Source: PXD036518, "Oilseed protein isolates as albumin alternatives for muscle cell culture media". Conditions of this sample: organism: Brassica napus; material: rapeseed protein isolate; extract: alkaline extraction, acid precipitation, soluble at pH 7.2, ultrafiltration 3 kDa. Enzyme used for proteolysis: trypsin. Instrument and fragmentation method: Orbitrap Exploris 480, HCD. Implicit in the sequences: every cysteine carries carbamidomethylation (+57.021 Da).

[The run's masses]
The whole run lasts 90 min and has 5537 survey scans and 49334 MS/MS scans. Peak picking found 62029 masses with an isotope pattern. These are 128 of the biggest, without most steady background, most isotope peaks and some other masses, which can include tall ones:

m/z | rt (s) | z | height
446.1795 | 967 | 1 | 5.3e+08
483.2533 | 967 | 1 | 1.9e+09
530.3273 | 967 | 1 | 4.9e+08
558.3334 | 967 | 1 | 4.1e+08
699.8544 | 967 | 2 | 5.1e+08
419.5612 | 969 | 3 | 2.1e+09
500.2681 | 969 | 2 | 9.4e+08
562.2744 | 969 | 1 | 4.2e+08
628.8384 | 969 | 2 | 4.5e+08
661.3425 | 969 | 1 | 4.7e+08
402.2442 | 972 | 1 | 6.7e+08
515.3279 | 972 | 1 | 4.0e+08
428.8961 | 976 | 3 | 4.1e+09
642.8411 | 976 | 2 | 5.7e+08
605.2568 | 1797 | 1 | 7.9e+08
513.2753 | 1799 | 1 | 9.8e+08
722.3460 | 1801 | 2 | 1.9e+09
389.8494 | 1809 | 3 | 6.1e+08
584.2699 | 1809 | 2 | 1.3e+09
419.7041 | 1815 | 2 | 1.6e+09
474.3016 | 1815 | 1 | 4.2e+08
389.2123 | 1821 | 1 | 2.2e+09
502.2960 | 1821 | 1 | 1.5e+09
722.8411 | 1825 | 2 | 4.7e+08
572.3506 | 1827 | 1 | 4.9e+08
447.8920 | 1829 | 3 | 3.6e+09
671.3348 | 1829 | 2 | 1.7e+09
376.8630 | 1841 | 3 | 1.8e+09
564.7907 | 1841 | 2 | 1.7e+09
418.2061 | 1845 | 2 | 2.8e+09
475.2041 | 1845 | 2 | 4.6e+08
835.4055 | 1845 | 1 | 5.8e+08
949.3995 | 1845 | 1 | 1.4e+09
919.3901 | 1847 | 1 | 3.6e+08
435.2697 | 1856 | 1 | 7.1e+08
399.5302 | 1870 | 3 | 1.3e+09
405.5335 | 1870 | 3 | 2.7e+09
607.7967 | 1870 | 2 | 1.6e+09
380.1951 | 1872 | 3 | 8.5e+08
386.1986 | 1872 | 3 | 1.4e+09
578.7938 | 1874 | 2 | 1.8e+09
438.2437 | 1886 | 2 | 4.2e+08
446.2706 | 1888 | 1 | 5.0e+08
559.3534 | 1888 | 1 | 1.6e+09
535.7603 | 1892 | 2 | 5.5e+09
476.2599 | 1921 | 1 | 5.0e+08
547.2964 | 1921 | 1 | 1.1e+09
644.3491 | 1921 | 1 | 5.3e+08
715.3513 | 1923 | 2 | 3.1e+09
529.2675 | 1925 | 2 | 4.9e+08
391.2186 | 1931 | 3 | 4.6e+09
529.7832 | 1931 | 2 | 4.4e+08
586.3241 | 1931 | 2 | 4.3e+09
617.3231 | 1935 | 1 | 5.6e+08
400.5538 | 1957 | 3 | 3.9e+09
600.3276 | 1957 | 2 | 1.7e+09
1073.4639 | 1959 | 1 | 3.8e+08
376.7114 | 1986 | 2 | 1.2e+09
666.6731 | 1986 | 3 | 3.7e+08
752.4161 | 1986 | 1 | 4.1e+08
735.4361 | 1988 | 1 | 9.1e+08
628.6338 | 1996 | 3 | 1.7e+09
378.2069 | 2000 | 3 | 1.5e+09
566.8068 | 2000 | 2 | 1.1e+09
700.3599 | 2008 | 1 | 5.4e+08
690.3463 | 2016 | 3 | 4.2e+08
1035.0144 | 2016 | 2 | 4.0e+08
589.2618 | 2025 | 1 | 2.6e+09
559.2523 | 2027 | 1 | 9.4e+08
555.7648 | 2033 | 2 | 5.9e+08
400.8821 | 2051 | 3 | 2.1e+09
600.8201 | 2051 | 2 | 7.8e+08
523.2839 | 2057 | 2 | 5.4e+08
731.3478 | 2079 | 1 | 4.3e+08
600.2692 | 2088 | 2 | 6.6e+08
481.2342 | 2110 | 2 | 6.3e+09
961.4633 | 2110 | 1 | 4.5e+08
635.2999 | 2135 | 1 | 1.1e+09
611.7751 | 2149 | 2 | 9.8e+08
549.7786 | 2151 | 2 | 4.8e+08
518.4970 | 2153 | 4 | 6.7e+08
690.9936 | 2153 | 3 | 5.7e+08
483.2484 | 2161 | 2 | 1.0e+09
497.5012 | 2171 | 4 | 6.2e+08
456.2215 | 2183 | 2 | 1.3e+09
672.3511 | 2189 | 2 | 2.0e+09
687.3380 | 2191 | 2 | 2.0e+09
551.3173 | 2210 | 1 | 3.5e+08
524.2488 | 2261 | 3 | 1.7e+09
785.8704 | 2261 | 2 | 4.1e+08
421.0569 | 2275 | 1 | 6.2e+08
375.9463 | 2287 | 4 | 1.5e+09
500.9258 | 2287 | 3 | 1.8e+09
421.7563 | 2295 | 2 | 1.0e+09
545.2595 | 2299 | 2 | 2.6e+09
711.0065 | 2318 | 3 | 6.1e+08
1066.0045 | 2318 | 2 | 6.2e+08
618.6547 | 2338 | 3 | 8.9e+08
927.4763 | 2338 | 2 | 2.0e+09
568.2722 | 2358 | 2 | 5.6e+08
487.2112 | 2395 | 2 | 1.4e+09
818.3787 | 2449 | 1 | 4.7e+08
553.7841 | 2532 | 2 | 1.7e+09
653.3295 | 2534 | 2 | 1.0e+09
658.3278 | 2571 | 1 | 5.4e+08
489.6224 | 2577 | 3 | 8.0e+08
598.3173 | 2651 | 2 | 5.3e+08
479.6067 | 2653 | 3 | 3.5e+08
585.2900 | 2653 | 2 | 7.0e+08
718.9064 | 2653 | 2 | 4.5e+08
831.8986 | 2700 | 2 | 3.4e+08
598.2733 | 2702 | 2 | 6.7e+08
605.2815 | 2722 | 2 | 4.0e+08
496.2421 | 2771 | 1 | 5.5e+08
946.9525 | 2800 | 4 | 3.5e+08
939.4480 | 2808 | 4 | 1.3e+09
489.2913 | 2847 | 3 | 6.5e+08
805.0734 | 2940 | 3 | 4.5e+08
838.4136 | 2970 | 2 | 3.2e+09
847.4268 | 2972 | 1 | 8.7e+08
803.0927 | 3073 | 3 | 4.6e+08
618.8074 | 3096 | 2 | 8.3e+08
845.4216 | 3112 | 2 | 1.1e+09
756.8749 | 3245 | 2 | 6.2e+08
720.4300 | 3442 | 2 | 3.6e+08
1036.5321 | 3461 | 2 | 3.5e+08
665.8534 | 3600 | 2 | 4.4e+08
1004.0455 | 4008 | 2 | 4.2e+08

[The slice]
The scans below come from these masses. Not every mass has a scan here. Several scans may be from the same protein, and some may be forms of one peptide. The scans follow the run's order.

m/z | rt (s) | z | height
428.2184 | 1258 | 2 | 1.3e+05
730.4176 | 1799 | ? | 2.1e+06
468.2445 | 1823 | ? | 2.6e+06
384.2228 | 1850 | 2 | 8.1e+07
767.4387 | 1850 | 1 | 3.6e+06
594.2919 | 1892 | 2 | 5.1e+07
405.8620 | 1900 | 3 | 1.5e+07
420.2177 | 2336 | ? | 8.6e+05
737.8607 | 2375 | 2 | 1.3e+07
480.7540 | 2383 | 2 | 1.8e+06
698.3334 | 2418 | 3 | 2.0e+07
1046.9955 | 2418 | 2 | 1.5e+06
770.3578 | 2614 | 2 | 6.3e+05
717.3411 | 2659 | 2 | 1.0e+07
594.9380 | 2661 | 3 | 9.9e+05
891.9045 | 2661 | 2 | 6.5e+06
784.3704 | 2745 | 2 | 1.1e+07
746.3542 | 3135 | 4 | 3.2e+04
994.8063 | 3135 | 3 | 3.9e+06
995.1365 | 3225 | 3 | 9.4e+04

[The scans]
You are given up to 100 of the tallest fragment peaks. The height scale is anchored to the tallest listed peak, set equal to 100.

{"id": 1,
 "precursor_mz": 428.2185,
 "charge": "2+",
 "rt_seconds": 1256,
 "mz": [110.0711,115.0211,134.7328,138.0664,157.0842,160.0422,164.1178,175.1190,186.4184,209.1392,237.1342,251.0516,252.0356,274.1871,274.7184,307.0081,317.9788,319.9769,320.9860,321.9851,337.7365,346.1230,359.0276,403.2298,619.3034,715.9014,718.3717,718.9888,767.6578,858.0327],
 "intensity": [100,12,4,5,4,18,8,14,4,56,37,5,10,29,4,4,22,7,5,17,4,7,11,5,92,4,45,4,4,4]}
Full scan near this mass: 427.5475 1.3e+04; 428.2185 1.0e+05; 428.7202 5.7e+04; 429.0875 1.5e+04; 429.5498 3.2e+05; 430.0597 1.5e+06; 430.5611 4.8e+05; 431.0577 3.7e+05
Sequences that fit:
* HVSEEVR, probability 98%
Peak assignments:
- imm(H), 110.0711
- y1, 175.1190
- a2, 209.1392
- b2, 237.1342
- y2, 274.1871
- int(SEE), 346.1230
- y3, 403.2298
- y5, 619.3034
- y6, 718.3717

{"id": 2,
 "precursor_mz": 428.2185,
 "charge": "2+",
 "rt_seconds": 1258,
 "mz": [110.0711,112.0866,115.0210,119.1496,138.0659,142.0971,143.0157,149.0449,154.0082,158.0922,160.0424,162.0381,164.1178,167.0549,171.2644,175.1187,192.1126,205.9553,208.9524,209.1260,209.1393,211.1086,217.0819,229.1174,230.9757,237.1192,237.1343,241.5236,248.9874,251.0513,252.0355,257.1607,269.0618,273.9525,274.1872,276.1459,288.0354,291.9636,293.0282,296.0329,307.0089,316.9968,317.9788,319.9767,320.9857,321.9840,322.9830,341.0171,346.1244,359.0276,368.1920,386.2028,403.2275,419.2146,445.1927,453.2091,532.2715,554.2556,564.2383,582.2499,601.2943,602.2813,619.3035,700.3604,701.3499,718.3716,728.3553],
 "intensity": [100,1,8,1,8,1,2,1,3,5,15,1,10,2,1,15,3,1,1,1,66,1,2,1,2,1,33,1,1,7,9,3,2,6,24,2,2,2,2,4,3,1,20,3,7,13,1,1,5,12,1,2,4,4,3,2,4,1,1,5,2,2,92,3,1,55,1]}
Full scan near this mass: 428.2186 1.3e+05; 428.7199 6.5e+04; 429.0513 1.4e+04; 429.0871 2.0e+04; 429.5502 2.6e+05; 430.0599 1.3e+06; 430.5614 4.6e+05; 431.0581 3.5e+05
Same precursor as scan 1 and at about the same time. Recurring here: that scan's b2, y1, y2, y3, y5 and y6.
Sequences that fit:
* HVSEEVR, probability 99%
Peak assignments:
- imm(H), 110.0711
- imm(R-NH3), 112.0866
- y1-NH3, 158.0922
- y1, 175.1187
- a2, 209.1393
- int(EV-H2O), 211.1086
- int(SE), 217.0819
- int(EV), 229.1174
- b2, 237.1343
- y2-NH3, 257.1607
- y2, 274.1872
- int(SEE), 346.1244
- y3-NH3, 386.2028
- y3, 403.2275
- precursor-H2O^2, 419.2146
- int(VSEE), 445.1927
- b4, 453.2091
- y4, 532.2715
- a5, 554.2556
- b5-H2O, 564.2383
- b5, 582.2499
- y5-H2O, 601.2943
- y5-NH3, 602.2813
- y5, 619.3035
- y6-H2O, 700.3604
- y6-NH3, 701.3499
- y6, 718.3716

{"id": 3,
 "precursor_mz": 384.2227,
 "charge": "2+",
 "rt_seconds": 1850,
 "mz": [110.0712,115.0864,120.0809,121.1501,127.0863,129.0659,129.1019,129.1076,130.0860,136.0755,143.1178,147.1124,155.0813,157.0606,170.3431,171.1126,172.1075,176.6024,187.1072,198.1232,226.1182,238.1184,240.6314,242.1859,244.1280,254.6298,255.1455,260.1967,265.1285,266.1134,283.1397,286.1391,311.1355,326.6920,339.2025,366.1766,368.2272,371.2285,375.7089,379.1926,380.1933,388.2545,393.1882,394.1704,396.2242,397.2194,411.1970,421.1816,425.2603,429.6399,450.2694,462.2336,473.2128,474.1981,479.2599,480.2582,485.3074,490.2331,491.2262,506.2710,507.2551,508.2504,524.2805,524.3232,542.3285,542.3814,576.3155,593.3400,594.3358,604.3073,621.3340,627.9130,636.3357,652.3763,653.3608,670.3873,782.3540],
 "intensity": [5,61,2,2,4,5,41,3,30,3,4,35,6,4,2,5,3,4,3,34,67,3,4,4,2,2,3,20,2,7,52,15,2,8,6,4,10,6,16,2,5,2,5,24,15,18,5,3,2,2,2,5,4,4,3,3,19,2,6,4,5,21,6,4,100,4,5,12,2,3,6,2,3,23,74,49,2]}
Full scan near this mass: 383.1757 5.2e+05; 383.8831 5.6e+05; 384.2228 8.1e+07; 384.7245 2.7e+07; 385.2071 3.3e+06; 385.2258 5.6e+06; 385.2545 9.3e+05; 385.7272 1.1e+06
Sequences that fit:
* PQGPQLK, probability 99%
Peak assignments:
- int(GP-CO), 127.0863
- y1-H2O, 129.1019
- y1-NH3, 130.0860
- y1, 147.1124
- int(GP), 155.0813
- a2, 198.1232
- b2, 226.1182
- y2-H2O, 242.1859
- a3, 255.1455
- y2, 260.1967
- b3-H2O, 265.1285
- b3-NH3, 266.1134
- b3, 283.1397
- int(PQL), 339.2025
- y3-NH3, 371.2285
- precursor-NH3^2, 375.7089
- b4, 380.1933
- y3, 388.2545
- int(GPQL), 396.2242
- int(QGPQ), 411.1970
- a5, 480.2582
- y4, 485.3074
- b5-NH3, 491.2262
- b5, 508.2504
- y5, 542.3285
- a6, 593.3400
- b6-NH3, 604.3073
- b6, 621.3340
- y6-NH3, 653.3608
- y6, 670.3873

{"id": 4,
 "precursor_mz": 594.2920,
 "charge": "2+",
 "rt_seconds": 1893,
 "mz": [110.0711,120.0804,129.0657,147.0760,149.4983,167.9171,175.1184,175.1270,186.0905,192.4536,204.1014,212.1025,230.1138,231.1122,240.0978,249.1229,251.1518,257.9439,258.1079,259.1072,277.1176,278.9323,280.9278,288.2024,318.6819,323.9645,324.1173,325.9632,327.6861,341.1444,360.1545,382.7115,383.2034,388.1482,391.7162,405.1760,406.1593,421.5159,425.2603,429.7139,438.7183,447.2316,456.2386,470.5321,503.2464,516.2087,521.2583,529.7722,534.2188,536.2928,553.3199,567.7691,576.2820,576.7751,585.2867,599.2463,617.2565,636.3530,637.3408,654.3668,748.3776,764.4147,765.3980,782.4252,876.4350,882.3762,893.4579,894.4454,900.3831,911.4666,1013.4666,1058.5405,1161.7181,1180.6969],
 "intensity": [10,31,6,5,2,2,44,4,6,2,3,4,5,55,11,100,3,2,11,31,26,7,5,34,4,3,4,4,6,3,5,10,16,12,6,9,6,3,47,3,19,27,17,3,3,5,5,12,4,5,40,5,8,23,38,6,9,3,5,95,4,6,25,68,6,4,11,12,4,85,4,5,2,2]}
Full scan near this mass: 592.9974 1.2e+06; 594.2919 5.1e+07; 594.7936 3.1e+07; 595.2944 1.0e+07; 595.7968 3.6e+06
Sequences that fit:
* EFEQTQHLR, probability 99%
Peak assignments:
- imm(H), 110.0711
- imm(F), 120.0804
- y1, 175.1184
- int(QT-H2O), 212.1025
- int(QT), 230.1138
- int(EQ-H2O), 240.0978
- a2, 249.1229
- int(HL), 251.1518
- int(EQ), 258.1079
- b2-H2O, 259.1072
- b2, 277.1176
- y2, 288.2024
- y5-H2O^2, 318.6819
- y5^2, 327.6861
- y6-H2O^2, 382.7115
- y6-NH3^2, 383.2034
- b3-H2O, 388.1482
- y6^2, 391.7162
- int(FEQ), 405.1760
- b3, 406.1593
- y3, 425.2603
- y7-H2O^2, 447.2316
- y7^2, 456.2386
- b4-H2O, 516.2087
- y8-NH3^2, 521.2583
- y8^2, 529.7722
- b4, 534.2188
- y4-NH3, 536.2928
- y4, 553.3199
- precursor-H2O^2, 585.2867
- b5-H2O, 617.2565
- y5-H2O, 636.3530
- y5-NH3, 637.3408
- y5, 654.3668
- y6-H2O, 764.4147
- y6-NH3, 765.3980
- y6, 782.4252
- b7-H2O, 882.3762
- y7-H2O, 893.4579
- y7-NH3, 894.4454
- b7, 900.3831
- y7, 911.4666
- b8, 1013.4666
- y8, 1058.5405

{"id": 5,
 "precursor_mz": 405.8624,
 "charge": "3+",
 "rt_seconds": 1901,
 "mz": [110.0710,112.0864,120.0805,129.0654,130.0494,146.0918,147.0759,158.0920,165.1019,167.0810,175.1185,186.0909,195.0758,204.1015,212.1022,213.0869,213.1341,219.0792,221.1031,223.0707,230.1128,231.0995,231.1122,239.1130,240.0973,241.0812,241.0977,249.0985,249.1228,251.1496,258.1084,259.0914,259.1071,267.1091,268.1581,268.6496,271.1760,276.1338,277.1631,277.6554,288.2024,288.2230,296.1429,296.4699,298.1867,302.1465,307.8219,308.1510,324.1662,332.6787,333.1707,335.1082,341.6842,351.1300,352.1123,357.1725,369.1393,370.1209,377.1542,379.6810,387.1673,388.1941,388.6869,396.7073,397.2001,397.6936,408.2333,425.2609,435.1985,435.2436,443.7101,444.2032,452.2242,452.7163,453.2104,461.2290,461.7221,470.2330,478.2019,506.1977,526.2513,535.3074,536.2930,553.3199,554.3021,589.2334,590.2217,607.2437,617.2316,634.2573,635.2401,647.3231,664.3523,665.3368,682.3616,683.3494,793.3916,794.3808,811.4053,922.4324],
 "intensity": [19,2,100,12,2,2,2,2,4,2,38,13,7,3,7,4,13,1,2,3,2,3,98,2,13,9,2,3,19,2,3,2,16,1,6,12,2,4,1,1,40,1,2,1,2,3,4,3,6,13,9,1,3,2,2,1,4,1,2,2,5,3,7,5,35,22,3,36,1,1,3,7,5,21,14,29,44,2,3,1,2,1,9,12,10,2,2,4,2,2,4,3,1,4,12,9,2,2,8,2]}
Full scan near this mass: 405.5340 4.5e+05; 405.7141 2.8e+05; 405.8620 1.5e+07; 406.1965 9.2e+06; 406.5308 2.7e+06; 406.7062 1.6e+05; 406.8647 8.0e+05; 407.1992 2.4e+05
Compared with scan 4, the neutral mass is about 28.00 Da heavier. The peaks in common include scan 4's y1, y2, y3 and y4. Shifted by that mass, divided by the ion's charge: that scan's y5 to 682.3616, y5^2 to 341.6842, y7^2 to 470.2330.
Sequences that fit:
* EFEQT(fo)QHLR, probability 70%
* EFQET(fo)QHLR, probability 20%
Peak assignments, assuming the first:
- imm(H), 110.0710
- imm(R-NH3), 112.0864
- imm(F), 120.0805
- y1-NH3, 158.0920
- y1, 175.1185
- y3^2, 213.1341
- int(EQ-CO), 230.1128
- int(EQ-H2O), 240.0973
- int(EQ-H2O)+i, 241.0977
- a2, 249.1228
- int(HL), 251.1496
- int(EQ), 258.1084
- b2-H2O, 259.1071
- y4-NH3^2, 268.6496
- y2-NH3, 271.1760
- y4^2, 277.1631
- y2, 288.2024
- y5-H2O^2, 332.6787
- y5-NH3^2, 333.1707
- y5^2, 341.6842
- y6-H2O^2, 396.7073
- y6-NH3^2, 397.2001
- y3-NH3, 408.2333
- y3, 425.2609
- y7-H2O^2, 461.2290
- y7-NH3^2, 461.7221
- y7^2, 470.2330
- y4-H2O, 535.3074
- y4-NH3, 536.2930
- y4, 553.3199
- y5-H2O, 664.3523
- y5-NH3, 665.3368
- y5, 682.3616
- y6-NH3, 793.3916
- y7-NH3, 922.4324

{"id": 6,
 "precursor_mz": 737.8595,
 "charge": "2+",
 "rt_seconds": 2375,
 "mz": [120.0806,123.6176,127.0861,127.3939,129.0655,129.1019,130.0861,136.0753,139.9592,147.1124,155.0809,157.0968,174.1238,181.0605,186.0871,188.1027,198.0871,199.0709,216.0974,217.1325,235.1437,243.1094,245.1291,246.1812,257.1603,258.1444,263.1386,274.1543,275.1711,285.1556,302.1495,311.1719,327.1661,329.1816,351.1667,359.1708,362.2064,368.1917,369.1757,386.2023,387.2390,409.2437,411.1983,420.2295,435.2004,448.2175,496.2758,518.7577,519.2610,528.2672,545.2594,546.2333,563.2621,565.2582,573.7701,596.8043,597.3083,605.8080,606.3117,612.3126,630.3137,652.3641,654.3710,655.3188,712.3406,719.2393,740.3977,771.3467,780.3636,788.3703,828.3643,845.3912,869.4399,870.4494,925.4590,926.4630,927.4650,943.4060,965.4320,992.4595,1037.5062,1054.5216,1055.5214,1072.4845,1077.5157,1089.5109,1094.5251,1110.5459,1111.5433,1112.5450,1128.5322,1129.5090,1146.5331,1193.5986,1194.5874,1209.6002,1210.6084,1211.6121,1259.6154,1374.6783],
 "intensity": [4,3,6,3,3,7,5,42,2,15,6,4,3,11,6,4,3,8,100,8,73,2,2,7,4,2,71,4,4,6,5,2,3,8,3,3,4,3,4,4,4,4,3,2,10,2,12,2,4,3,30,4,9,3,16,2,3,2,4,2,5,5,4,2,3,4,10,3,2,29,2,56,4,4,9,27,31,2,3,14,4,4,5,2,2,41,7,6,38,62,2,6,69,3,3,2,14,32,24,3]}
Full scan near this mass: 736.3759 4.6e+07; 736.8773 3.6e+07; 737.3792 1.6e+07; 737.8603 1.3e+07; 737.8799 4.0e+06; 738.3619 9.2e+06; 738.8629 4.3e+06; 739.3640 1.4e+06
Sequences that fit:
* SQIGPFGPQQCQK, probability 99%
Peak assignments:
- imm(F), 120.0806
- int(GP-CO), 127.0861
- y1-H2O, 129.1019
- y1-NH3, 130.0861
- y1, 147.1124
- int(GP), 155.0809
- a2, 188.1027
- b2-H2O, 198.0871
- b2-NH3, 199.0709
- b2, 216.0974
- int(PF-CO), 217.1325
- int(PF), 245.1291
- y2-H2O, 257.1603
- y2-NH3, 258.1444
- y2, 275.1711
- int(GPF), 302.1495
- b3-H2O, 311.1719
- b3, 329.1816
- int(GPFG), 359.1708
- b4-H2O, 368.1917
- b4-NH3, 369.1757
- b4, 386.2023
- int(GPQQ), 411.1983
- y3, 435.2004
- y9^2, 545.2594
- y4-NH3, 546.2333
- y4, 563.2621
- y10-NH3^2, 565.2582
- y10^2, 573.7701
- b6-H2O, 612.3126
- int(PFGPQQ), 655.3188
- y6-NH3, 771.3467
- y6, 788.3703
- y7-NH3, 828.3643
- y7, 845.3912
- y8, 992.4595
- y9-NH3, 1072.4845
- y9, 1089.5109
- y10-NH3, 1129.5090
- y10, 1146.5331
- y11, 1259.6154

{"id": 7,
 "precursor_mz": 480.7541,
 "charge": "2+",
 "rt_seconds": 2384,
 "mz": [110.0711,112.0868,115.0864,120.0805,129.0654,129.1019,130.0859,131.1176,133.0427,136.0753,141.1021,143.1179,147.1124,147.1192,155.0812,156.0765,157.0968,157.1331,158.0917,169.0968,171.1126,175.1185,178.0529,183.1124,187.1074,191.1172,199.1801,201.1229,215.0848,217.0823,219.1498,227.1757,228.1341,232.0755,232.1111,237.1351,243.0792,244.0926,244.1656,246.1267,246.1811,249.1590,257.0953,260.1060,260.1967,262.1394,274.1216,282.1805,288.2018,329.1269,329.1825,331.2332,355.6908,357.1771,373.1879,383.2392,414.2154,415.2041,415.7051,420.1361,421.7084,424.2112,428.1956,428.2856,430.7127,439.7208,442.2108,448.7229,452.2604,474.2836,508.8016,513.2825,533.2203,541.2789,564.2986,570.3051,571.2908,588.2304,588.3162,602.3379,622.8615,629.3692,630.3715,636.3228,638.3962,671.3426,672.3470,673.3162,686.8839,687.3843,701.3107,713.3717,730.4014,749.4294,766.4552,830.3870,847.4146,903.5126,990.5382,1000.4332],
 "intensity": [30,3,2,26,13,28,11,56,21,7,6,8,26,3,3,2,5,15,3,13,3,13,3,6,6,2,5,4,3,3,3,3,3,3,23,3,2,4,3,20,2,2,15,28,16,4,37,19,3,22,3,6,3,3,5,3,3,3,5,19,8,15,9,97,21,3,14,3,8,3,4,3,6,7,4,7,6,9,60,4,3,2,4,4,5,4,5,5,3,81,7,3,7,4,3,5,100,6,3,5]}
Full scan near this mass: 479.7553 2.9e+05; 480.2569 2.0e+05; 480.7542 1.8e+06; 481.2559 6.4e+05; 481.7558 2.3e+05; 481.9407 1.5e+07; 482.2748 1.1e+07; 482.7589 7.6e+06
Sequences that fit:
* ICVCPALK, probability 99%
Peak assignments:
- y1-H2O, 129.1019
- y1-NH3, 130.0859
- imm(C(cam)), 133.0427
- int(PA-CO), 141.1021
- y1, 147.1124
- int(PA), 169.0968
- int(CV-CO), 232.1111
- a2, 246.1267
- int(CV), 260.1060
- y2, 260.1967
- b2, 274.1216
- int(PAL), 282.1805
- int(CPA), 329.1269
- y3, 331.2332
- b3, 373.1879
- int(CVC), 420.1361
- y7^2, 424.2112
- int(VCPA), 428.1956
- y4, 428.2856
- int(CPAL), 442.2108
- b4, 533.2203
- y5-NH3, 571.2908
- y5, 588.3162
- a6, 673.3162
- y6, 687.3843
- b6, 701.3107
- y7-NH3, 830.3870
- y7, 847.4146

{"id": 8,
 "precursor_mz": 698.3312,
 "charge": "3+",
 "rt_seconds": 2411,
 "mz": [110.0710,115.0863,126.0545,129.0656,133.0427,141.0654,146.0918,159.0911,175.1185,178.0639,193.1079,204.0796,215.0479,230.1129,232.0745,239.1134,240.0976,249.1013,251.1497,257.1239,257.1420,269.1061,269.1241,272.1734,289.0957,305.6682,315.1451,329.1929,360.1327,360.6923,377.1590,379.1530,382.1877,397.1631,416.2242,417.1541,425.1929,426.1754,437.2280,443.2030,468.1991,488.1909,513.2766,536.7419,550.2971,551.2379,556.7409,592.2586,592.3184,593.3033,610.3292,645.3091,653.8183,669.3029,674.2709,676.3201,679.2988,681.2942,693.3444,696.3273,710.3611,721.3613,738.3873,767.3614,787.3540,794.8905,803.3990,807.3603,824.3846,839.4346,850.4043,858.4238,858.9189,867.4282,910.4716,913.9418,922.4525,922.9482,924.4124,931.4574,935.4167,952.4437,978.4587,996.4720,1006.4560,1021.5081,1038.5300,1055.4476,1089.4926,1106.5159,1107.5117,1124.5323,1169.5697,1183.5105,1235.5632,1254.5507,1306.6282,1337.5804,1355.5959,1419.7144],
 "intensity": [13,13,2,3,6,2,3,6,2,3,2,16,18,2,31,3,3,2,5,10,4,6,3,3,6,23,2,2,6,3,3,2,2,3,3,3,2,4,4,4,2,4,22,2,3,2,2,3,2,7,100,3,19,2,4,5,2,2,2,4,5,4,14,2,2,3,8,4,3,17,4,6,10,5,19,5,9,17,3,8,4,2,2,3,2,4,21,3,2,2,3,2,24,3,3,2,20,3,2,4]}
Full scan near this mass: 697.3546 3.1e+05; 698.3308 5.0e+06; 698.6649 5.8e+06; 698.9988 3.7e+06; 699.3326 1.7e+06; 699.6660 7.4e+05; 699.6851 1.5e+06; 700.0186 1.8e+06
Sequences that fit:
* ACQQWIHMQATQPPSGPR, probability 99%
Peak assignments:
- imm(H), 110.0710
- imm(C(cam)), 133.0427
- imm(W), 159.0911
- y1, 175.1185
- a2, 204.0796
- int(TQ), 230.1129
- b2, 232.0745
- int(IH), 251.1497
- int(QQ), 257.1239
- y5^2, 257.1420
- int(HM), 269.1061
- y2, 272.1734
- int(CQ), 289.0957
- y6^2, 305.6682
- int(QW), 315.1451
- y3, 329.1929
- b3, 360.1327
- y7-H2O^2, 360.6923
- int(IHM), 382.1877
- int(HMQ), 397.1631
- y4, 416.2242
- int(CQQ), 417.1541
- int(WIH), 437.2280
- int(QQW), 443.2030
- int(HMQA), 468.1991
- b4, 488.1909
- y5, 513.2766
- b9^2, 592.2586
- y6-H2O, 592.3184
- y6-NH3, 593.3033
- y6, 610.3292
- y12-NH3^2, 645.3091
- y12^2, 653.8183
- b5, 674.2709
- y13^2, 710.3611
- y7-NH3, 721.3613
- y7, 738.3873
- b6, 787.3540
- y14-NH3^2, 794.8905
- y14^2, 803.3990
- y8, 839.4346
- y15-H2O^2, 858.4238
- y15-NH3^2, 858.9189
- y15^2, 867.4282
- y9, 910.4716
- y16-H2O^2, 922.4525
- y16-NH3^2, 922.9482
- b7, 924.4124
- y16^2, 931.4574
- y10-NH3, 1021.5081
- y10, 1038.5300
- b8, 1055.4476
- y11, 1169.5697
- b9, 1183.5105
- b10, 1254.5507
- y12, 1306.6282
- b11-H2O, 1337.5804
- b11, 1355.5959
- y13, 1419.7144

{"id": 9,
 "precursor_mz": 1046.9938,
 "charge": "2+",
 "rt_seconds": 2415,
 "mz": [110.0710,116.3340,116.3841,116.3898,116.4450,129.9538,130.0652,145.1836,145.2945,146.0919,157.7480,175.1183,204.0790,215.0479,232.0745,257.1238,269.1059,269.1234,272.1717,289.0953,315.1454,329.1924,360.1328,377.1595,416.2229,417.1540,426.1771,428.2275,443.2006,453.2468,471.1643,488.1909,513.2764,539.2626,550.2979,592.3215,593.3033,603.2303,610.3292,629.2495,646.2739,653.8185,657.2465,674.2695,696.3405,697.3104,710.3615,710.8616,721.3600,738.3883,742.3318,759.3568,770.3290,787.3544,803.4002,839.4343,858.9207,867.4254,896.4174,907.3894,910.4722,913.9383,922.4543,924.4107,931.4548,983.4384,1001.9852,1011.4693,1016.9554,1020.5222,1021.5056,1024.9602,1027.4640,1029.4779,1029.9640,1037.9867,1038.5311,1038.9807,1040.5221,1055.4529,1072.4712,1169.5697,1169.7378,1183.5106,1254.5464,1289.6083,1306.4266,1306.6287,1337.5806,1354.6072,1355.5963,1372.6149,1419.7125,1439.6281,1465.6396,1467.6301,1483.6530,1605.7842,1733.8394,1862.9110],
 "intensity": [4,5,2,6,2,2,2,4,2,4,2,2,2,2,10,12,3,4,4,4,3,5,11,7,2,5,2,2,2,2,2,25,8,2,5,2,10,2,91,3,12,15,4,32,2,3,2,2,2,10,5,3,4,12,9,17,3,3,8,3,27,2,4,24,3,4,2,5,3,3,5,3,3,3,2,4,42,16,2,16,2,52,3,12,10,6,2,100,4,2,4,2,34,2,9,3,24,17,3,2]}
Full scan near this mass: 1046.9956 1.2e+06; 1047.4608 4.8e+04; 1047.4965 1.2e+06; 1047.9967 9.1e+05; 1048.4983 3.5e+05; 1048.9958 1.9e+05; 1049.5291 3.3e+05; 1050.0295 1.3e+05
The same neutral mass as scan 8, in a different charge state and at about the same time. The peaks in common include scan 8's y11, y12, y12^2, y13, y13^2, y14^2, y15^2 and y16^2.
Sequences that fit:
* ACQQWIHMQATQPPSGPR, probability 99%
Peak assignments:
- imm(H), 110.0710
- y1, 175.1183
- a2, 204.0790
- b2, 232.0745
- int(QQ), 257.1238
- int(HM), 269.1059
- y2, 272.1717
- int(CQ), 289.0953
- int(QW), 315.1454
- y3, 329.1924
- b3, 360.1328
- y4, 416.2229
- int(CQQ), 417.1540
- int(QWI), 428.2275
- int(QQW), 443.2006
- b4-NH3, 471.1643
- b4, 488.1909
- y5, 513.2764
- y6-H2O, 592.3215
- y6-NH3, 593.3033
- int(CQQW), 603.2303
- y6, 610.3292
- a5, 646.2739
- y12^2, 653.8185
- b5-NH3, 657.2465
- b5, 674.2695
- y13^2, 710.3615
- y13^2+i, 710.8616
- y7-NH3, 721.3600
- y7, 738.3883
- b12^2, 742.3318
- a6, 759.3568
- b6-NH3, 770.3290
- b6, 787.3544
- y14^2, 803.4002
- y8, 839.4343
- y15-NH3^2, 858.9207
- y15^2, 867.4254
- a7, 896.4174
- b7-NH3, 907.3894
- y9, 910.4722
- y16-H2O^2, 922.4543
- b7, 924.4107
- y16^2, 931.4548
- y17^2, 1011.4693
- y10-H2O, 1020.5222
- y10-NH3, 1021.5056
- a8, 1027.4640
- precursor-H2O^2, 1037.9867
- y10, 1038.5311
- b8, 1055.4529
- y11, 1169.5697
- b9, 1183.5106
- b10, 1254.5464
- y12-NH3, 1289.6083
- y12, 1306.6287
- b11-H2O, 1337.5806
- b11, 1355.5963
- y13, 1419.7125
- b12-H2O, 1465.6396
- b12, 1483.6530
- y14, 1605.7842
- y15, 1733.8394

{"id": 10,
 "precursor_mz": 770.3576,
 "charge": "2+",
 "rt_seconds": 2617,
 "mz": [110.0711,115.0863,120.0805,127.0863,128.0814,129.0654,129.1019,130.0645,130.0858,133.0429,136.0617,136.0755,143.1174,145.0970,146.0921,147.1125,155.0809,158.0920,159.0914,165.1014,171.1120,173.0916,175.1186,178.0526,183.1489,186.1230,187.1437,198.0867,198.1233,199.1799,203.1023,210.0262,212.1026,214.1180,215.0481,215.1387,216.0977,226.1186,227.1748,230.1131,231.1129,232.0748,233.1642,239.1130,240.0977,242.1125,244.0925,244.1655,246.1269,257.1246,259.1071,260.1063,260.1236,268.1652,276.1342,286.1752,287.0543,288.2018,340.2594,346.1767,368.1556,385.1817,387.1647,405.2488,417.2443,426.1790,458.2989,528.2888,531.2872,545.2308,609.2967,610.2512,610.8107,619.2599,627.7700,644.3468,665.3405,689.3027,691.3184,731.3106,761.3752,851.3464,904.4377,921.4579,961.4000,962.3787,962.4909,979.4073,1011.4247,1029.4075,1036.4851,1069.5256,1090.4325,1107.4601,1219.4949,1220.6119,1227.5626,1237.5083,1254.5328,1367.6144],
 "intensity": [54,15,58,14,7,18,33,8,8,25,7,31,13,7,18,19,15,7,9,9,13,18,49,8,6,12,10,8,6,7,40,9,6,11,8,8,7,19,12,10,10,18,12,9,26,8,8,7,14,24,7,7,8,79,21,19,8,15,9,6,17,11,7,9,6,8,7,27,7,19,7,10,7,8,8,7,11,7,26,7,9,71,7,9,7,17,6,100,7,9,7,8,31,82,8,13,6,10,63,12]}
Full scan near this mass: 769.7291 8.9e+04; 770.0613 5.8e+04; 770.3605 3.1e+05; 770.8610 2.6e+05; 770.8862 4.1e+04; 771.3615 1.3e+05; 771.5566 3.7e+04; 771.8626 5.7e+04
Sequences that fit:
* ATLFQQCCNELR, probability 99%
Peak assignments:
- imm(F), 120.0805
- imm(C(cam)), 133.0429
- a2, 145.0970
- b2-H2O, 155.0809
- y1-NH3, 158.0920
- b2, 173.0916
- y1, 175.1186
- int(TL-CO), 187.1437
- int(TL), 215.1387
- int(NE-CO), 216.0977
- int(NE), 244.0925
- int(QQ), 257.1246
- b3-H2O, 268.1652
- int(FQ), 276.1342
- b3, 286.1752
- y2, 288.2018
- y3, 417.2443
- y6^2, 426.1790
- y4, 531.2872
- y8-H2O^2, 545.2308
- y9-NH3^2, 619.2599
- y9^2, 627.7700
- y5, 691.3184
- y6, 851.3464
- y7-H2O, 961.4000
- y7-NH3, 962.3787
- y7, 979.4073
- y8-NH3, 1090.4325
- y8, 1107.4601
- y9-NH3, 1237.5083
- y9, 1254.5328
- y10, 1367.6144

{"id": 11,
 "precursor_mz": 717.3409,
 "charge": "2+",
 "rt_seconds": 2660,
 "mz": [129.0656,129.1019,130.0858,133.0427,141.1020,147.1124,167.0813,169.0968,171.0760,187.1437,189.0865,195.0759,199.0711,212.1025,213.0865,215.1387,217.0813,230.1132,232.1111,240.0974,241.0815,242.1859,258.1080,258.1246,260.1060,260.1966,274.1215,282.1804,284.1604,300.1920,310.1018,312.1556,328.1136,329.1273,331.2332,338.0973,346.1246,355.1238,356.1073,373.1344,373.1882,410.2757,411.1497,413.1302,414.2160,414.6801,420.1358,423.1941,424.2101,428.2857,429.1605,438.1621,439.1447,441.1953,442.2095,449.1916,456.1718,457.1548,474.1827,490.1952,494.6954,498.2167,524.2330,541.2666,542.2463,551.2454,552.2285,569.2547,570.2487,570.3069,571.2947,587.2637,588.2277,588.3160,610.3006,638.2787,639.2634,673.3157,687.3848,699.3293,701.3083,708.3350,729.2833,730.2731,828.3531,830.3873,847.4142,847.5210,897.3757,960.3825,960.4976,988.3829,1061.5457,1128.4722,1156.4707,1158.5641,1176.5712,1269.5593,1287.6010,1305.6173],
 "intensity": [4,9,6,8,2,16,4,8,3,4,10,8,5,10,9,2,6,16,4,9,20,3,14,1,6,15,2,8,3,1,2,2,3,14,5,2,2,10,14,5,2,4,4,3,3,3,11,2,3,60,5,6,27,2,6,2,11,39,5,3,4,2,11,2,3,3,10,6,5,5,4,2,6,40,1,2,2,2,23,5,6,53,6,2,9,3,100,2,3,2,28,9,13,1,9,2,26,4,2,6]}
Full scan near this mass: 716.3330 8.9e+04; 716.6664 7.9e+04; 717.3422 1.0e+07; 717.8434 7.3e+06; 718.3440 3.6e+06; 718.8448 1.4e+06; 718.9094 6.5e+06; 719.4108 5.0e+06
Relative to scan 7, the neutral mass is about 473.17 Da heavier. The peaks in common include scan 7's y1, y2, y3, y4, y5, y6, y7 and y7^2.
Sequences that fit:
* QEDTICVCPALK, probability 99%
Peak assignments:
- y1-H2O, 129.1019
- y1-NH3, 130.0858
- imm(C(cam)), 133.0427
- int(PA-CO), 141.1020
- y1, 147.1124
- int(PA), 169.0968
- int(TI-CO), 187.1437
- int(DT-CO), 189.0865
- int(DT-H2O), 199.0711
- int(TI), 215.1387
- int(DT), 217.0813
- a2, 230.1132
- int(CV-CO), 232.1111
- b2-H2O, 240.0974
- b2-NH3, 241.0815
- y2-H2O, 242.1859
- b2, 258.1080
- int(CV), 260.1060
- y2, 260.1966
- int(IC), 274.1215
- int(PAL), 282.1804
- int(EDT-H2O), 328.1136
- int(CPA), 329.1273
- y3, 331.2332
- int(EDT), 346.1246
- b3-H2O, 355.1238
- b3-NH3, 356.1073
- b3, 373.1344
- int(ICV), 373.1882
- y4-H2O, 410.2757
- int(CVC), 420.1358
- y7^2, 424.2101
- y4, 428.2857
- int(CPAL), 442.2095
- b4-H2O, 456.1718
- b4-NH3, 457.1548
- b4, 474.1827
- int(DTIC), 490.1952
- b5-H2O, 569.2547
- y5-NH3, 571.2947
- b5, 587.2637
- y5, 588.3160
- y6, 687.3848
- precursor-H2O^2, 708.3350
- b6-H2O, 729.2833
- b6-NH3, 730.2731
- b7-H2O, 828.3531
- y7-NH3, 830.3873
- y7, 847.4142
- y8, 960.4976
- b8-H2O, 988.3829
- y9, 1061.5457
- b10-H2O, 1156.4707
- y10-H2O, 1158.5641
- y10, 1176.5712
- b11-H2O, 1269.5593
- y11-H2O, 1287.6010
- y11, 1305.6173

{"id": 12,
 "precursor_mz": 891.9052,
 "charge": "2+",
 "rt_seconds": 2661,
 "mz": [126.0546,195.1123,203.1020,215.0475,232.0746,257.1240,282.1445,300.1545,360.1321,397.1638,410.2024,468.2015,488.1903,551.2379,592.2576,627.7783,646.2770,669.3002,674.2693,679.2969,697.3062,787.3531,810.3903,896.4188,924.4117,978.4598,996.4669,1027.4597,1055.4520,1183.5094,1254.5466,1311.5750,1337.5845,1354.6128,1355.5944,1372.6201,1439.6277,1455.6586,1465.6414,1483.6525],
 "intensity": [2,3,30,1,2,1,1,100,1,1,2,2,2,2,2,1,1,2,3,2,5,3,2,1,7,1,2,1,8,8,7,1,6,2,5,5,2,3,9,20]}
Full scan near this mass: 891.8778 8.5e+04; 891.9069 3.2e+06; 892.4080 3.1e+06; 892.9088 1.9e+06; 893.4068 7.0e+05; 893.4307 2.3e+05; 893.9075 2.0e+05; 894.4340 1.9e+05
Against scan 8, the neutral mass is about 310.18 Da lighter. The peaks in common include that scan's b5, b6, b7, b8, b9, b9^2, b10 and b11. Moved by the same mass: that scan's y5 to 203.1020 (y2 here), y6 to 300.1545 (y3 here).
Sequences that fit:
* ACQQWIHMQATQPPS, probability 99%
Peak assignments:
- int(PP), 195.1123
- y2, 203.1020
- b2, 232.0746
- int(QQ), 257.1240
- y3-H2O, 282.1445
- y3, 300.1545
- b3, 360.1321
- int(HMQ), 397.1638
- y4-H2O, 410.2024
- int(HMQA), 468.2015
- b4, 488.1903
- b9^2, 592.2576
- b10^2, 627.7783
- a5, 646.2770
- b11-H2O^2, 669.3002
- b5, 674.2693
- b6, 787.3531
- a7, 896.4188
- b7, 924.4117
- a8, 1027.4597
- b8, 1055.4520
- b9, 1183.5094
- b10, 1254.5466
- b11-H2O, 1337.5845
- b11, 1355.5944
- a12, 1455.6586
- b12-H2O, 1465.6414
- b12, 1483.6525

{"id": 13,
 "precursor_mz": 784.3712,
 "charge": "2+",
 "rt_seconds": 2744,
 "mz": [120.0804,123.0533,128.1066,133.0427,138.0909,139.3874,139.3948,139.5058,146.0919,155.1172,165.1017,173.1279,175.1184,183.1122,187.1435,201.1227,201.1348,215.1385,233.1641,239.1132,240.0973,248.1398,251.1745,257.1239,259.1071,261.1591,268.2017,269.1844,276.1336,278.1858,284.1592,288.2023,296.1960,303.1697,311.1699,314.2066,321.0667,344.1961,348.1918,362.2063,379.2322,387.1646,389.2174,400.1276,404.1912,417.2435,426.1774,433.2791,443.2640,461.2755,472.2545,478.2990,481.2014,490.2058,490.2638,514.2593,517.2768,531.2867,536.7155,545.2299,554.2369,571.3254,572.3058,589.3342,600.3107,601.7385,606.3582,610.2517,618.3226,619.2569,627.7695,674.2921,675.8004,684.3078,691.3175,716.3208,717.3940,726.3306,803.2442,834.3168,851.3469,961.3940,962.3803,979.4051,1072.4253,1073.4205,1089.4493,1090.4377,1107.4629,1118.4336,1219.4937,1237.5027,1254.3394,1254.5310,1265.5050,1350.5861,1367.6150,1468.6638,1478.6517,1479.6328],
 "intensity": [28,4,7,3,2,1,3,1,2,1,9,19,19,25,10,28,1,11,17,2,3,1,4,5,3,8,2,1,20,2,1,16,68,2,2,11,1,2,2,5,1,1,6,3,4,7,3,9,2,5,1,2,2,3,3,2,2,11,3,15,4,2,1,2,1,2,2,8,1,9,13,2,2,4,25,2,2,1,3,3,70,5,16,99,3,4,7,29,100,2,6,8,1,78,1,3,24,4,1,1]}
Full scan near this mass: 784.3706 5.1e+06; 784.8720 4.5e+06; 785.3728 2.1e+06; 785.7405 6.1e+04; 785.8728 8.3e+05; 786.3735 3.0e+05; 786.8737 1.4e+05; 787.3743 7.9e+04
Sequences that fit:
* VTLFQQCCNELR, probability 99%
Peak assignments:
- imm(F), 120.0804
- imm(C(cam)), 133.0427
- a2, 173.1279
- y1, 175.1184
- b2-H2O, 183.1122
- int(TL-CO), 187.1435
- b2, 201.1227
- int(TL), 215.1385
- int(LF-CO), 233.1641
- int(FQ-CO), 248.1398
- int(QQ), 257.1239
- int(LF), 261.1591
- int(FQ), 276.1336
- y2, 288.2023
- b3-H2O, 296.1960
- b3, 314.2066
- int(CC), 321.0667
- int(TLF-H2O), 344.1961
- int(TLF), 362.2063
- int(LFQ), 389.2174
- int(FQQ), 404.1912
- y3, 417.2435
- y6^2, 426.1774
- a4, 433.2791
- b4-H2O, 443.2640
- b4, 461.2755
- y7-H2O^2, 481.2014
- y7^2, 490.2058
- int(TLFQ), 490.2638
- y4-NH3, 514.2593
- int(LFQQ), 517.2768
- y4, 531.2867
- y8-H2O^2, 545.2299
- y8^2, 554.2369
- b5-H2O, 571.3254
- b5-NH3, 572.3058
- b5, 589.3342
- y9-NH3^2, 619.2569
- y9^2, 627.7695
- y5-NH3, 674.2921
- y10-NH3^2, 675.8004
- y10^2, 684.3078
- y5, 691.3175
- b6, 717.3940
- y6-NH3, 834.3168
- y6, 851.3469
- y7-H2O, 961.3940
- y7-NH3, 962.3803
- y7, 979.4051
- y8-H2O, 1089.4493
- y8-NH3, 1090.4377
- y8, 1107.4629
- y9-NH3, 1237.5027
- y9, 1254.5310
- y10-NH3, 1350.5861
- y10, 1367.6150
- y11, 1468.6638

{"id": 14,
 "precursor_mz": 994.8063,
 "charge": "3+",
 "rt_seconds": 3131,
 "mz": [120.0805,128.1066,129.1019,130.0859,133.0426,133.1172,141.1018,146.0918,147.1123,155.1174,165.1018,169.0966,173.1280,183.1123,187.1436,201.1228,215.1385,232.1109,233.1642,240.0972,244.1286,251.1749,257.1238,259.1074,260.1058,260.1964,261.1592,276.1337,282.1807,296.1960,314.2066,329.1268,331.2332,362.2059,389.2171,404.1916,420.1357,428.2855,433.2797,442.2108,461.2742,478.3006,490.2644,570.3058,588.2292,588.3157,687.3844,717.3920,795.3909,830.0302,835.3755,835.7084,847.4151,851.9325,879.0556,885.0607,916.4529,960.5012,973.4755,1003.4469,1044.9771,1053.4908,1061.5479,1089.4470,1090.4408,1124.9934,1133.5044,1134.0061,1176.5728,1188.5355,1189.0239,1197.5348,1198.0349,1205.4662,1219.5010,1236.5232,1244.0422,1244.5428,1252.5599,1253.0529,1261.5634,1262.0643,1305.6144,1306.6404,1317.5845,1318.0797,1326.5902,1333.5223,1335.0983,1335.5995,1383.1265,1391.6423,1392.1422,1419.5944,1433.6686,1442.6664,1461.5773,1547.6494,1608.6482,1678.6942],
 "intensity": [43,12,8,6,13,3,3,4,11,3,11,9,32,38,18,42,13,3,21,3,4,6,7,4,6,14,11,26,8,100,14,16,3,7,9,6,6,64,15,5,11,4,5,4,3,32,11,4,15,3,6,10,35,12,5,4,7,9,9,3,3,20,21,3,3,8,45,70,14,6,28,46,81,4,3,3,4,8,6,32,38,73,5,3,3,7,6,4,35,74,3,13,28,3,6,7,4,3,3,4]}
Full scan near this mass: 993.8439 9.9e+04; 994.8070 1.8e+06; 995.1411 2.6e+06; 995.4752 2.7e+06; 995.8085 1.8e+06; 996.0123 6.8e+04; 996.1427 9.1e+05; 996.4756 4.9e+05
Relative to scan 13, the neutral mass is about 1414.67 Da heavier. Shared peaks include that scan's b2, b3, b4 and b6. Shifted by that mass, divided by the ion's charge: scan 13's y6^2 to 1133.5044 (y18^2 here), y7^2 to 1197.5348 (y19^2 here), y8^2 to 1261.5634 (y20^2 here), y9^2 to 1335.0983 (y21^2 here), y10^2 to 1391.6423 (y22^2 here).
Sequences that fit:
* VTLFQQCCNELRQEDTICVCPALK, probability 99%
Peak assignments:
- imm(F), 120.0805
- y1-H2O, 129.1019
- y1-NH3, 130.0859
- imm(C(cam)), 133.0426
- int(PA-CO), 141.1018
- y1, 147.1123
- int(PA), 169.0966
- a2, 173.1280
- b2-H2O, 183.1123
- int(TL-CO), 187.1436
- b2, 201.1228
- int(TL), 215.1385
- int(CV-CO), 232.1109
- int(LF-CO), 233.1642
- int(QQ), 257.1238
- int(CV), 260.1058
- y2, 260.1964
- int(LF), 261.1592
- int(FQ), 276.1337
- int(PAL), 282.1807
- b3-H2O, 296.1960
- b3, 314.2066
- int(CPA), 329.1268
- y3, 331.2332
- int(TLF), 362.2059
- int(LFQ), 389.2171
- int(FQQ), 404.1916
- int(CVC), 420.1357
- y4, 428.2855
- a4, 433.2797
- int(CPAL), 442.2108
- b4, 461.2742
- int(TLFQ), 490.2644
- y5, 588.3157
- y6, 687.3844
- b6, 717.3920
- y13^2, 795.3909
- y7, 847.4151
- y14^2, 851.9325
- y15^2, 916.4529
- y8, 960.5012
- y16^2, 973.4755
- b16-NH3^2, 1003.4469
- y17-NH3^2, 1044.9771
- y17^2, 1053.4908
- y9, 1061.5479
- y18-NH3^2, 1124.9934
- y18^2, 1133.5044
- y18^2+i, 1134.0061
- y10, 1176.5728
- y19-H2O^2, 1188.5355
- y19^2, 1197.5348
- b19^2, 1198.0349
- y20-H2O^2, 1252.5599
- y20-NH3^2, 1253.0529
- y20^2, 1261.5634
- y20^2+i, 1262.0643
- y11, 1305.6144
- b21-H2O^2, 1317.5845
- b21-NH3^2, 1318.0797
- b21^2, 1326.5902
- y21^2, 1335.0983
- y21^2+i, 1335.5995
- y22-NH3^2, 1383.1265
- y22^2, 1391.6423
- y22^2+i, 1392.1422
- y12, 1433.6686

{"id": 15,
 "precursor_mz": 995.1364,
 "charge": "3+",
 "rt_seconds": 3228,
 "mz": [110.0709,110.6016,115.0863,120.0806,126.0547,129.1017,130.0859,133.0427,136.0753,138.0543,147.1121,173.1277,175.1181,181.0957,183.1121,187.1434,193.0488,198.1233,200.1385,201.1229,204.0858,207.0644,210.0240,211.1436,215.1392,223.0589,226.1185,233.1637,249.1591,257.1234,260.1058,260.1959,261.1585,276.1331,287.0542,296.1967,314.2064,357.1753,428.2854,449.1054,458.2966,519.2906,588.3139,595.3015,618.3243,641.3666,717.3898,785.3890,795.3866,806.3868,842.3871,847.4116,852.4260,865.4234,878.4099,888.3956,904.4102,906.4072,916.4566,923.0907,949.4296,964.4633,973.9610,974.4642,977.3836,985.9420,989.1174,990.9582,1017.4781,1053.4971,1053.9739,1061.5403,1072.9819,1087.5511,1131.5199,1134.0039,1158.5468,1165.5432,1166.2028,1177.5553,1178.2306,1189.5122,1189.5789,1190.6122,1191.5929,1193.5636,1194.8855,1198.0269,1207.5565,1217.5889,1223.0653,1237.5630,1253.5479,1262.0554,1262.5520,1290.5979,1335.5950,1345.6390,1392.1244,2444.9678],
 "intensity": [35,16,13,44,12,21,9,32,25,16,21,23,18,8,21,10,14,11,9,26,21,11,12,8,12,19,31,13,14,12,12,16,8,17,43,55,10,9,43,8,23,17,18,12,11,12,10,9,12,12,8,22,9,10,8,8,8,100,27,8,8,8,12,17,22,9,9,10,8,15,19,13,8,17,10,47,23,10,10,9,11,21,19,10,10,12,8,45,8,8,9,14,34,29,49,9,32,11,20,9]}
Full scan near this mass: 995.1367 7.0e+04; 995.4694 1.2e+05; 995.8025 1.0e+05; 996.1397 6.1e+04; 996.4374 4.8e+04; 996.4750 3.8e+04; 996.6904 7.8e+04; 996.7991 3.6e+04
Relative to scan 14, the neutral mass is about 0.99 Da heavier. Shared peaks include scan 14's y1, y2, y4, y5, y7, y9, y13^2 and y15^2. Shifted by that mass, divided by the ion's charge: scan 14's y16^2 to 973.9610, y17^2 to 1053.9739, y18^2 to 1134.0039, y19^2 to 1198.0269, y20^2 to 1262.0554.
Sequences that fit:
* VTLFQQCCN(deam)ELRQEDTICVCPALK, probability 75%
* VTLFQQCCNELRQ(deam)EDTICVCPALK, probability 10%
Peak assignments, assuming the first:
- imm(F), 120.0806
- y1-H2O, 129.1017
- y1-NH3, 130.0859
- imm(C(cam)), 133.0427
- y1, 147.1121
- a2, 173.1277
- b2-H2O, 183.1121
- b2, 201.1229
- y2, 260.1959
- b3-H2O, 296.1967
- b3, 314.2064
- y4, 428.2854
- y5, 588.3139
- b6, 717.3898
- y13^2, 795.3866
- y7, 847.4116
- b14^2, 904.4102
- y15^2, 916.4566
- y16^2, 973.9610
- y16^2+i, 974.4642
- precursor-H2O^3, 989.1174
- y17^2, 1053.9739
- y9, 1061.5403
- y18^2, 1134.0039
- y10-H2O, 1158.5468
- b19-H2O^2, 1189.5122
- y19^2, 1198.0269
- y20-NH3^2, 1253.5479
- y20^2, 1262.0554
- y20^2+i, 1262.5520
- y21^2, 1335.5950
- y22^2, 1392.1244

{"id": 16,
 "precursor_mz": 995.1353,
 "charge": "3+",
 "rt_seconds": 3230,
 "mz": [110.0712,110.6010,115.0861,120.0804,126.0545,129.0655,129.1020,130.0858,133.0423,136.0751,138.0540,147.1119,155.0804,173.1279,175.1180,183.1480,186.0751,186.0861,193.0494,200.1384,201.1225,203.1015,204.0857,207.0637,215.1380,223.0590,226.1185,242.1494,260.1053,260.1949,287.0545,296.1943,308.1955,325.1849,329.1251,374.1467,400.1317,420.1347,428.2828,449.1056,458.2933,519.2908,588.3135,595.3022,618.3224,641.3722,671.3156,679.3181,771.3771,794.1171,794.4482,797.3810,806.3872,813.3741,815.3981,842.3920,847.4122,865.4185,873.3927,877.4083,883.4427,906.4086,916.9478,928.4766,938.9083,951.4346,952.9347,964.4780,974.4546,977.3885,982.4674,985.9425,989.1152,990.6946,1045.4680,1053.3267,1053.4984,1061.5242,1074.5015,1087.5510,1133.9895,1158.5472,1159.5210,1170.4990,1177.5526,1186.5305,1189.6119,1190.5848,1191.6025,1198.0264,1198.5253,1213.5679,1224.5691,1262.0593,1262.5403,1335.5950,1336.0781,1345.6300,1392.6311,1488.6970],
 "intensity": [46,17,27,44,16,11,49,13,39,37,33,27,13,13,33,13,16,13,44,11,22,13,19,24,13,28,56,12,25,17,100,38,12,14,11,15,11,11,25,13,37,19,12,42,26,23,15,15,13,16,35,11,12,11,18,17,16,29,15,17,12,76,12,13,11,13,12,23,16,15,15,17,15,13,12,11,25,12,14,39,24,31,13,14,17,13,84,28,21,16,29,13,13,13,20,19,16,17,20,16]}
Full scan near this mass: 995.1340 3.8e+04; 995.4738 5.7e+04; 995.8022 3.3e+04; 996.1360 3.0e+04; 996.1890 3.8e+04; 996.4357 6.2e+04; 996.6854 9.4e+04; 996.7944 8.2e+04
Sequences that fit:
* VTLFQQCCNELRQ(deam)EDTICVCPALK, probability 45%
* VTLFQQCCN(deam)ELRQEDTICVCPALK, probability 30%
Peak assignments, assuming the first:
- imm(F), 120.0804
- y1-H2O, 129.1020
- y1-NH3, 130.0858
- imm(C(cam)), 133.0423
- y1, 147.1119
- a2, 173.1279
- b2, 201.1225
- y2, 260.1949
- b3-H2O, 296.1943
- int(CPA), 329.1251
- int(CVC), 420.1347
- y4, 428.2828
- y5, 588.3135
- y7, 847.4122
- b7, 877.4083
- y15^2, 916.9478
- precursor-H2O^3, 989.1152
- y17-NH3^2, 1045.4680
- y9, 1061.5242
- y18^2, 1133.9895
- y10-H2O, 1158.5472
- y10-NH3, 1159.5210
- y19^2, 1198.0264
- b19^2, 1198.5253
- y20^2, 1262.0593
- b10-H2O, 1262.5403
- y21^2, 1335.5950

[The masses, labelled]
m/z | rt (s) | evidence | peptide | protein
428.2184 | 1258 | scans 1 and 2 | HVSEEVR | Bifunctional inhibitor/plant lipid transfer protein/seed storage helical domain-containing protein (A0ABQ7Y893)
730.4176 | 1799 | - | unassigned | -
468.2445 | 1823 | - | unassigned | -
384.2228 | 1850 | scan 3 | PQGPQLK | Bifunctional inhibitor/plant lipid transfer protein/seed storage helical domain-containing protein (A0ABQ7Y893)
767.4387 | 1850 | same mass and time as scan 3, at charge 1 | PQGPQLK | Bifunctional inhibitor/plant lipid transfer protein/seed storage helical domain-containing protein (A0ABQ7Y893)
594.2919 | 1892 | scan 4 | EFEQTQHLR | Bifunctional inhibitor/plant lipid transfer protein/seed storage helical domain-containing protein (A0ABQ7Y893)
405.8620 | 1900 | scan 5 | EFEQT(fo)QHLR (uncertain) | Bifunctional inhibitor/plant lipid transfer protein/seed storage helical domain-containing protein (A0ABQ7Y893), if the peptide is right
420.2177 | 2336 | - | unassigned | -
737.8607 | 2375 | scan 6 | SQIGPFGPQQCQK | Bifunctional inhibitor/plant lipid transfer protein/seed storage helical domain-containing protein (A0ABQ7Y893)
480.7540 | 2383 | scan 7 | ICVCPALK | Bifunctional inhibitor/plant lipid transfer protein/seed storage helical domain-containing protein (A0ABQ7Y893)
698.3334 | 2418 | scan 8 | ACQQWIHMQATQPPSGPR | Bifunctional inhibitor/plant lipid transfer protein/seed storage helical domain-containing protein (A0ABQ7Y893)
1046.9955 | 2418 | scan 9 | ACQQWIHMQATQPPSGPR | Bifunctional inhibitor/plant lipid transfer protein/seed storage helical domain-containing protein (A0ABQ7Y893)
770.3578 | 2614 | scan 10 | ATLFQQCCNELR | a variant or close relative of Bifunctional inhibitor/plant lipid transfer protein/seed storage helical domain-containing protein (A0ABQ7Y893)
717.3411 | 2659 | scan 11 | QEDTICVCPALK | Bifunctional inhibitor/plant lipid transfer protein/seed storage helical domain-containing protein (A0ABQ7Y893)
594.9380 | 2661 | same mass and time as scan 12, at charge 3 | ACQQWIHMQATQPPS | Bifunctional inhibitor/plant lipid transfer protein/seed storage helical domain-containing protein (A0ABQ7Y893)
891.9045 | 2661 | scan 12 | ACQQWIHMQATQPPS | Bifunctional inhibitor/plant lipid transfer protein/seed storage helical domain-containing protein (A0ABQ7Y893)
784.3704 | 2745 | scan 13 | VTLFQQCCNELR | Bifunctional inhibitor/plant lipid transfer protein/seed storage helical domain-containing protein (A0ABQ7Y893)
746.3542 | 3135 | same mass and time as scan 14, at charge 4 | VTLFQQCCNELRQEDTICVCPALK | Bifunctional inhibitor/plant lipid transfer protein/seed storage helical domain-containing protein (A0ABQ7Y893)
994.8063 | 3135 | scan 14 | VTLFQQCCNELRQEDTICVCPALK | Bifunctional inhibitor/plant lipid transfer protein/seed storage helical domain-containing protein (A0ABQ7Y893)
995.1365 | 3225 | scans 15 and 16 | VTLFQQCCN(deam)ELRQEDTICVCPALK (site uncertain) | Bifunctional inhibitor/plant lipid transfer protein/seed storage helical domain-containing protein (A0ABQ7Y893)

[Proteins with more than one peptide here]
- Scans 1, 2, 3, 4, 6, 7, 8, 9, 10, 11, 12, 13, 14 and 15: 11 peptides of Bifunctional inhibitor/plant lipid transfer protein/seed storage helical domain-containing protein (HID58_080652, A0ABQ7Y893) or of its close relatives. Scans 5 and 16 may belong here too.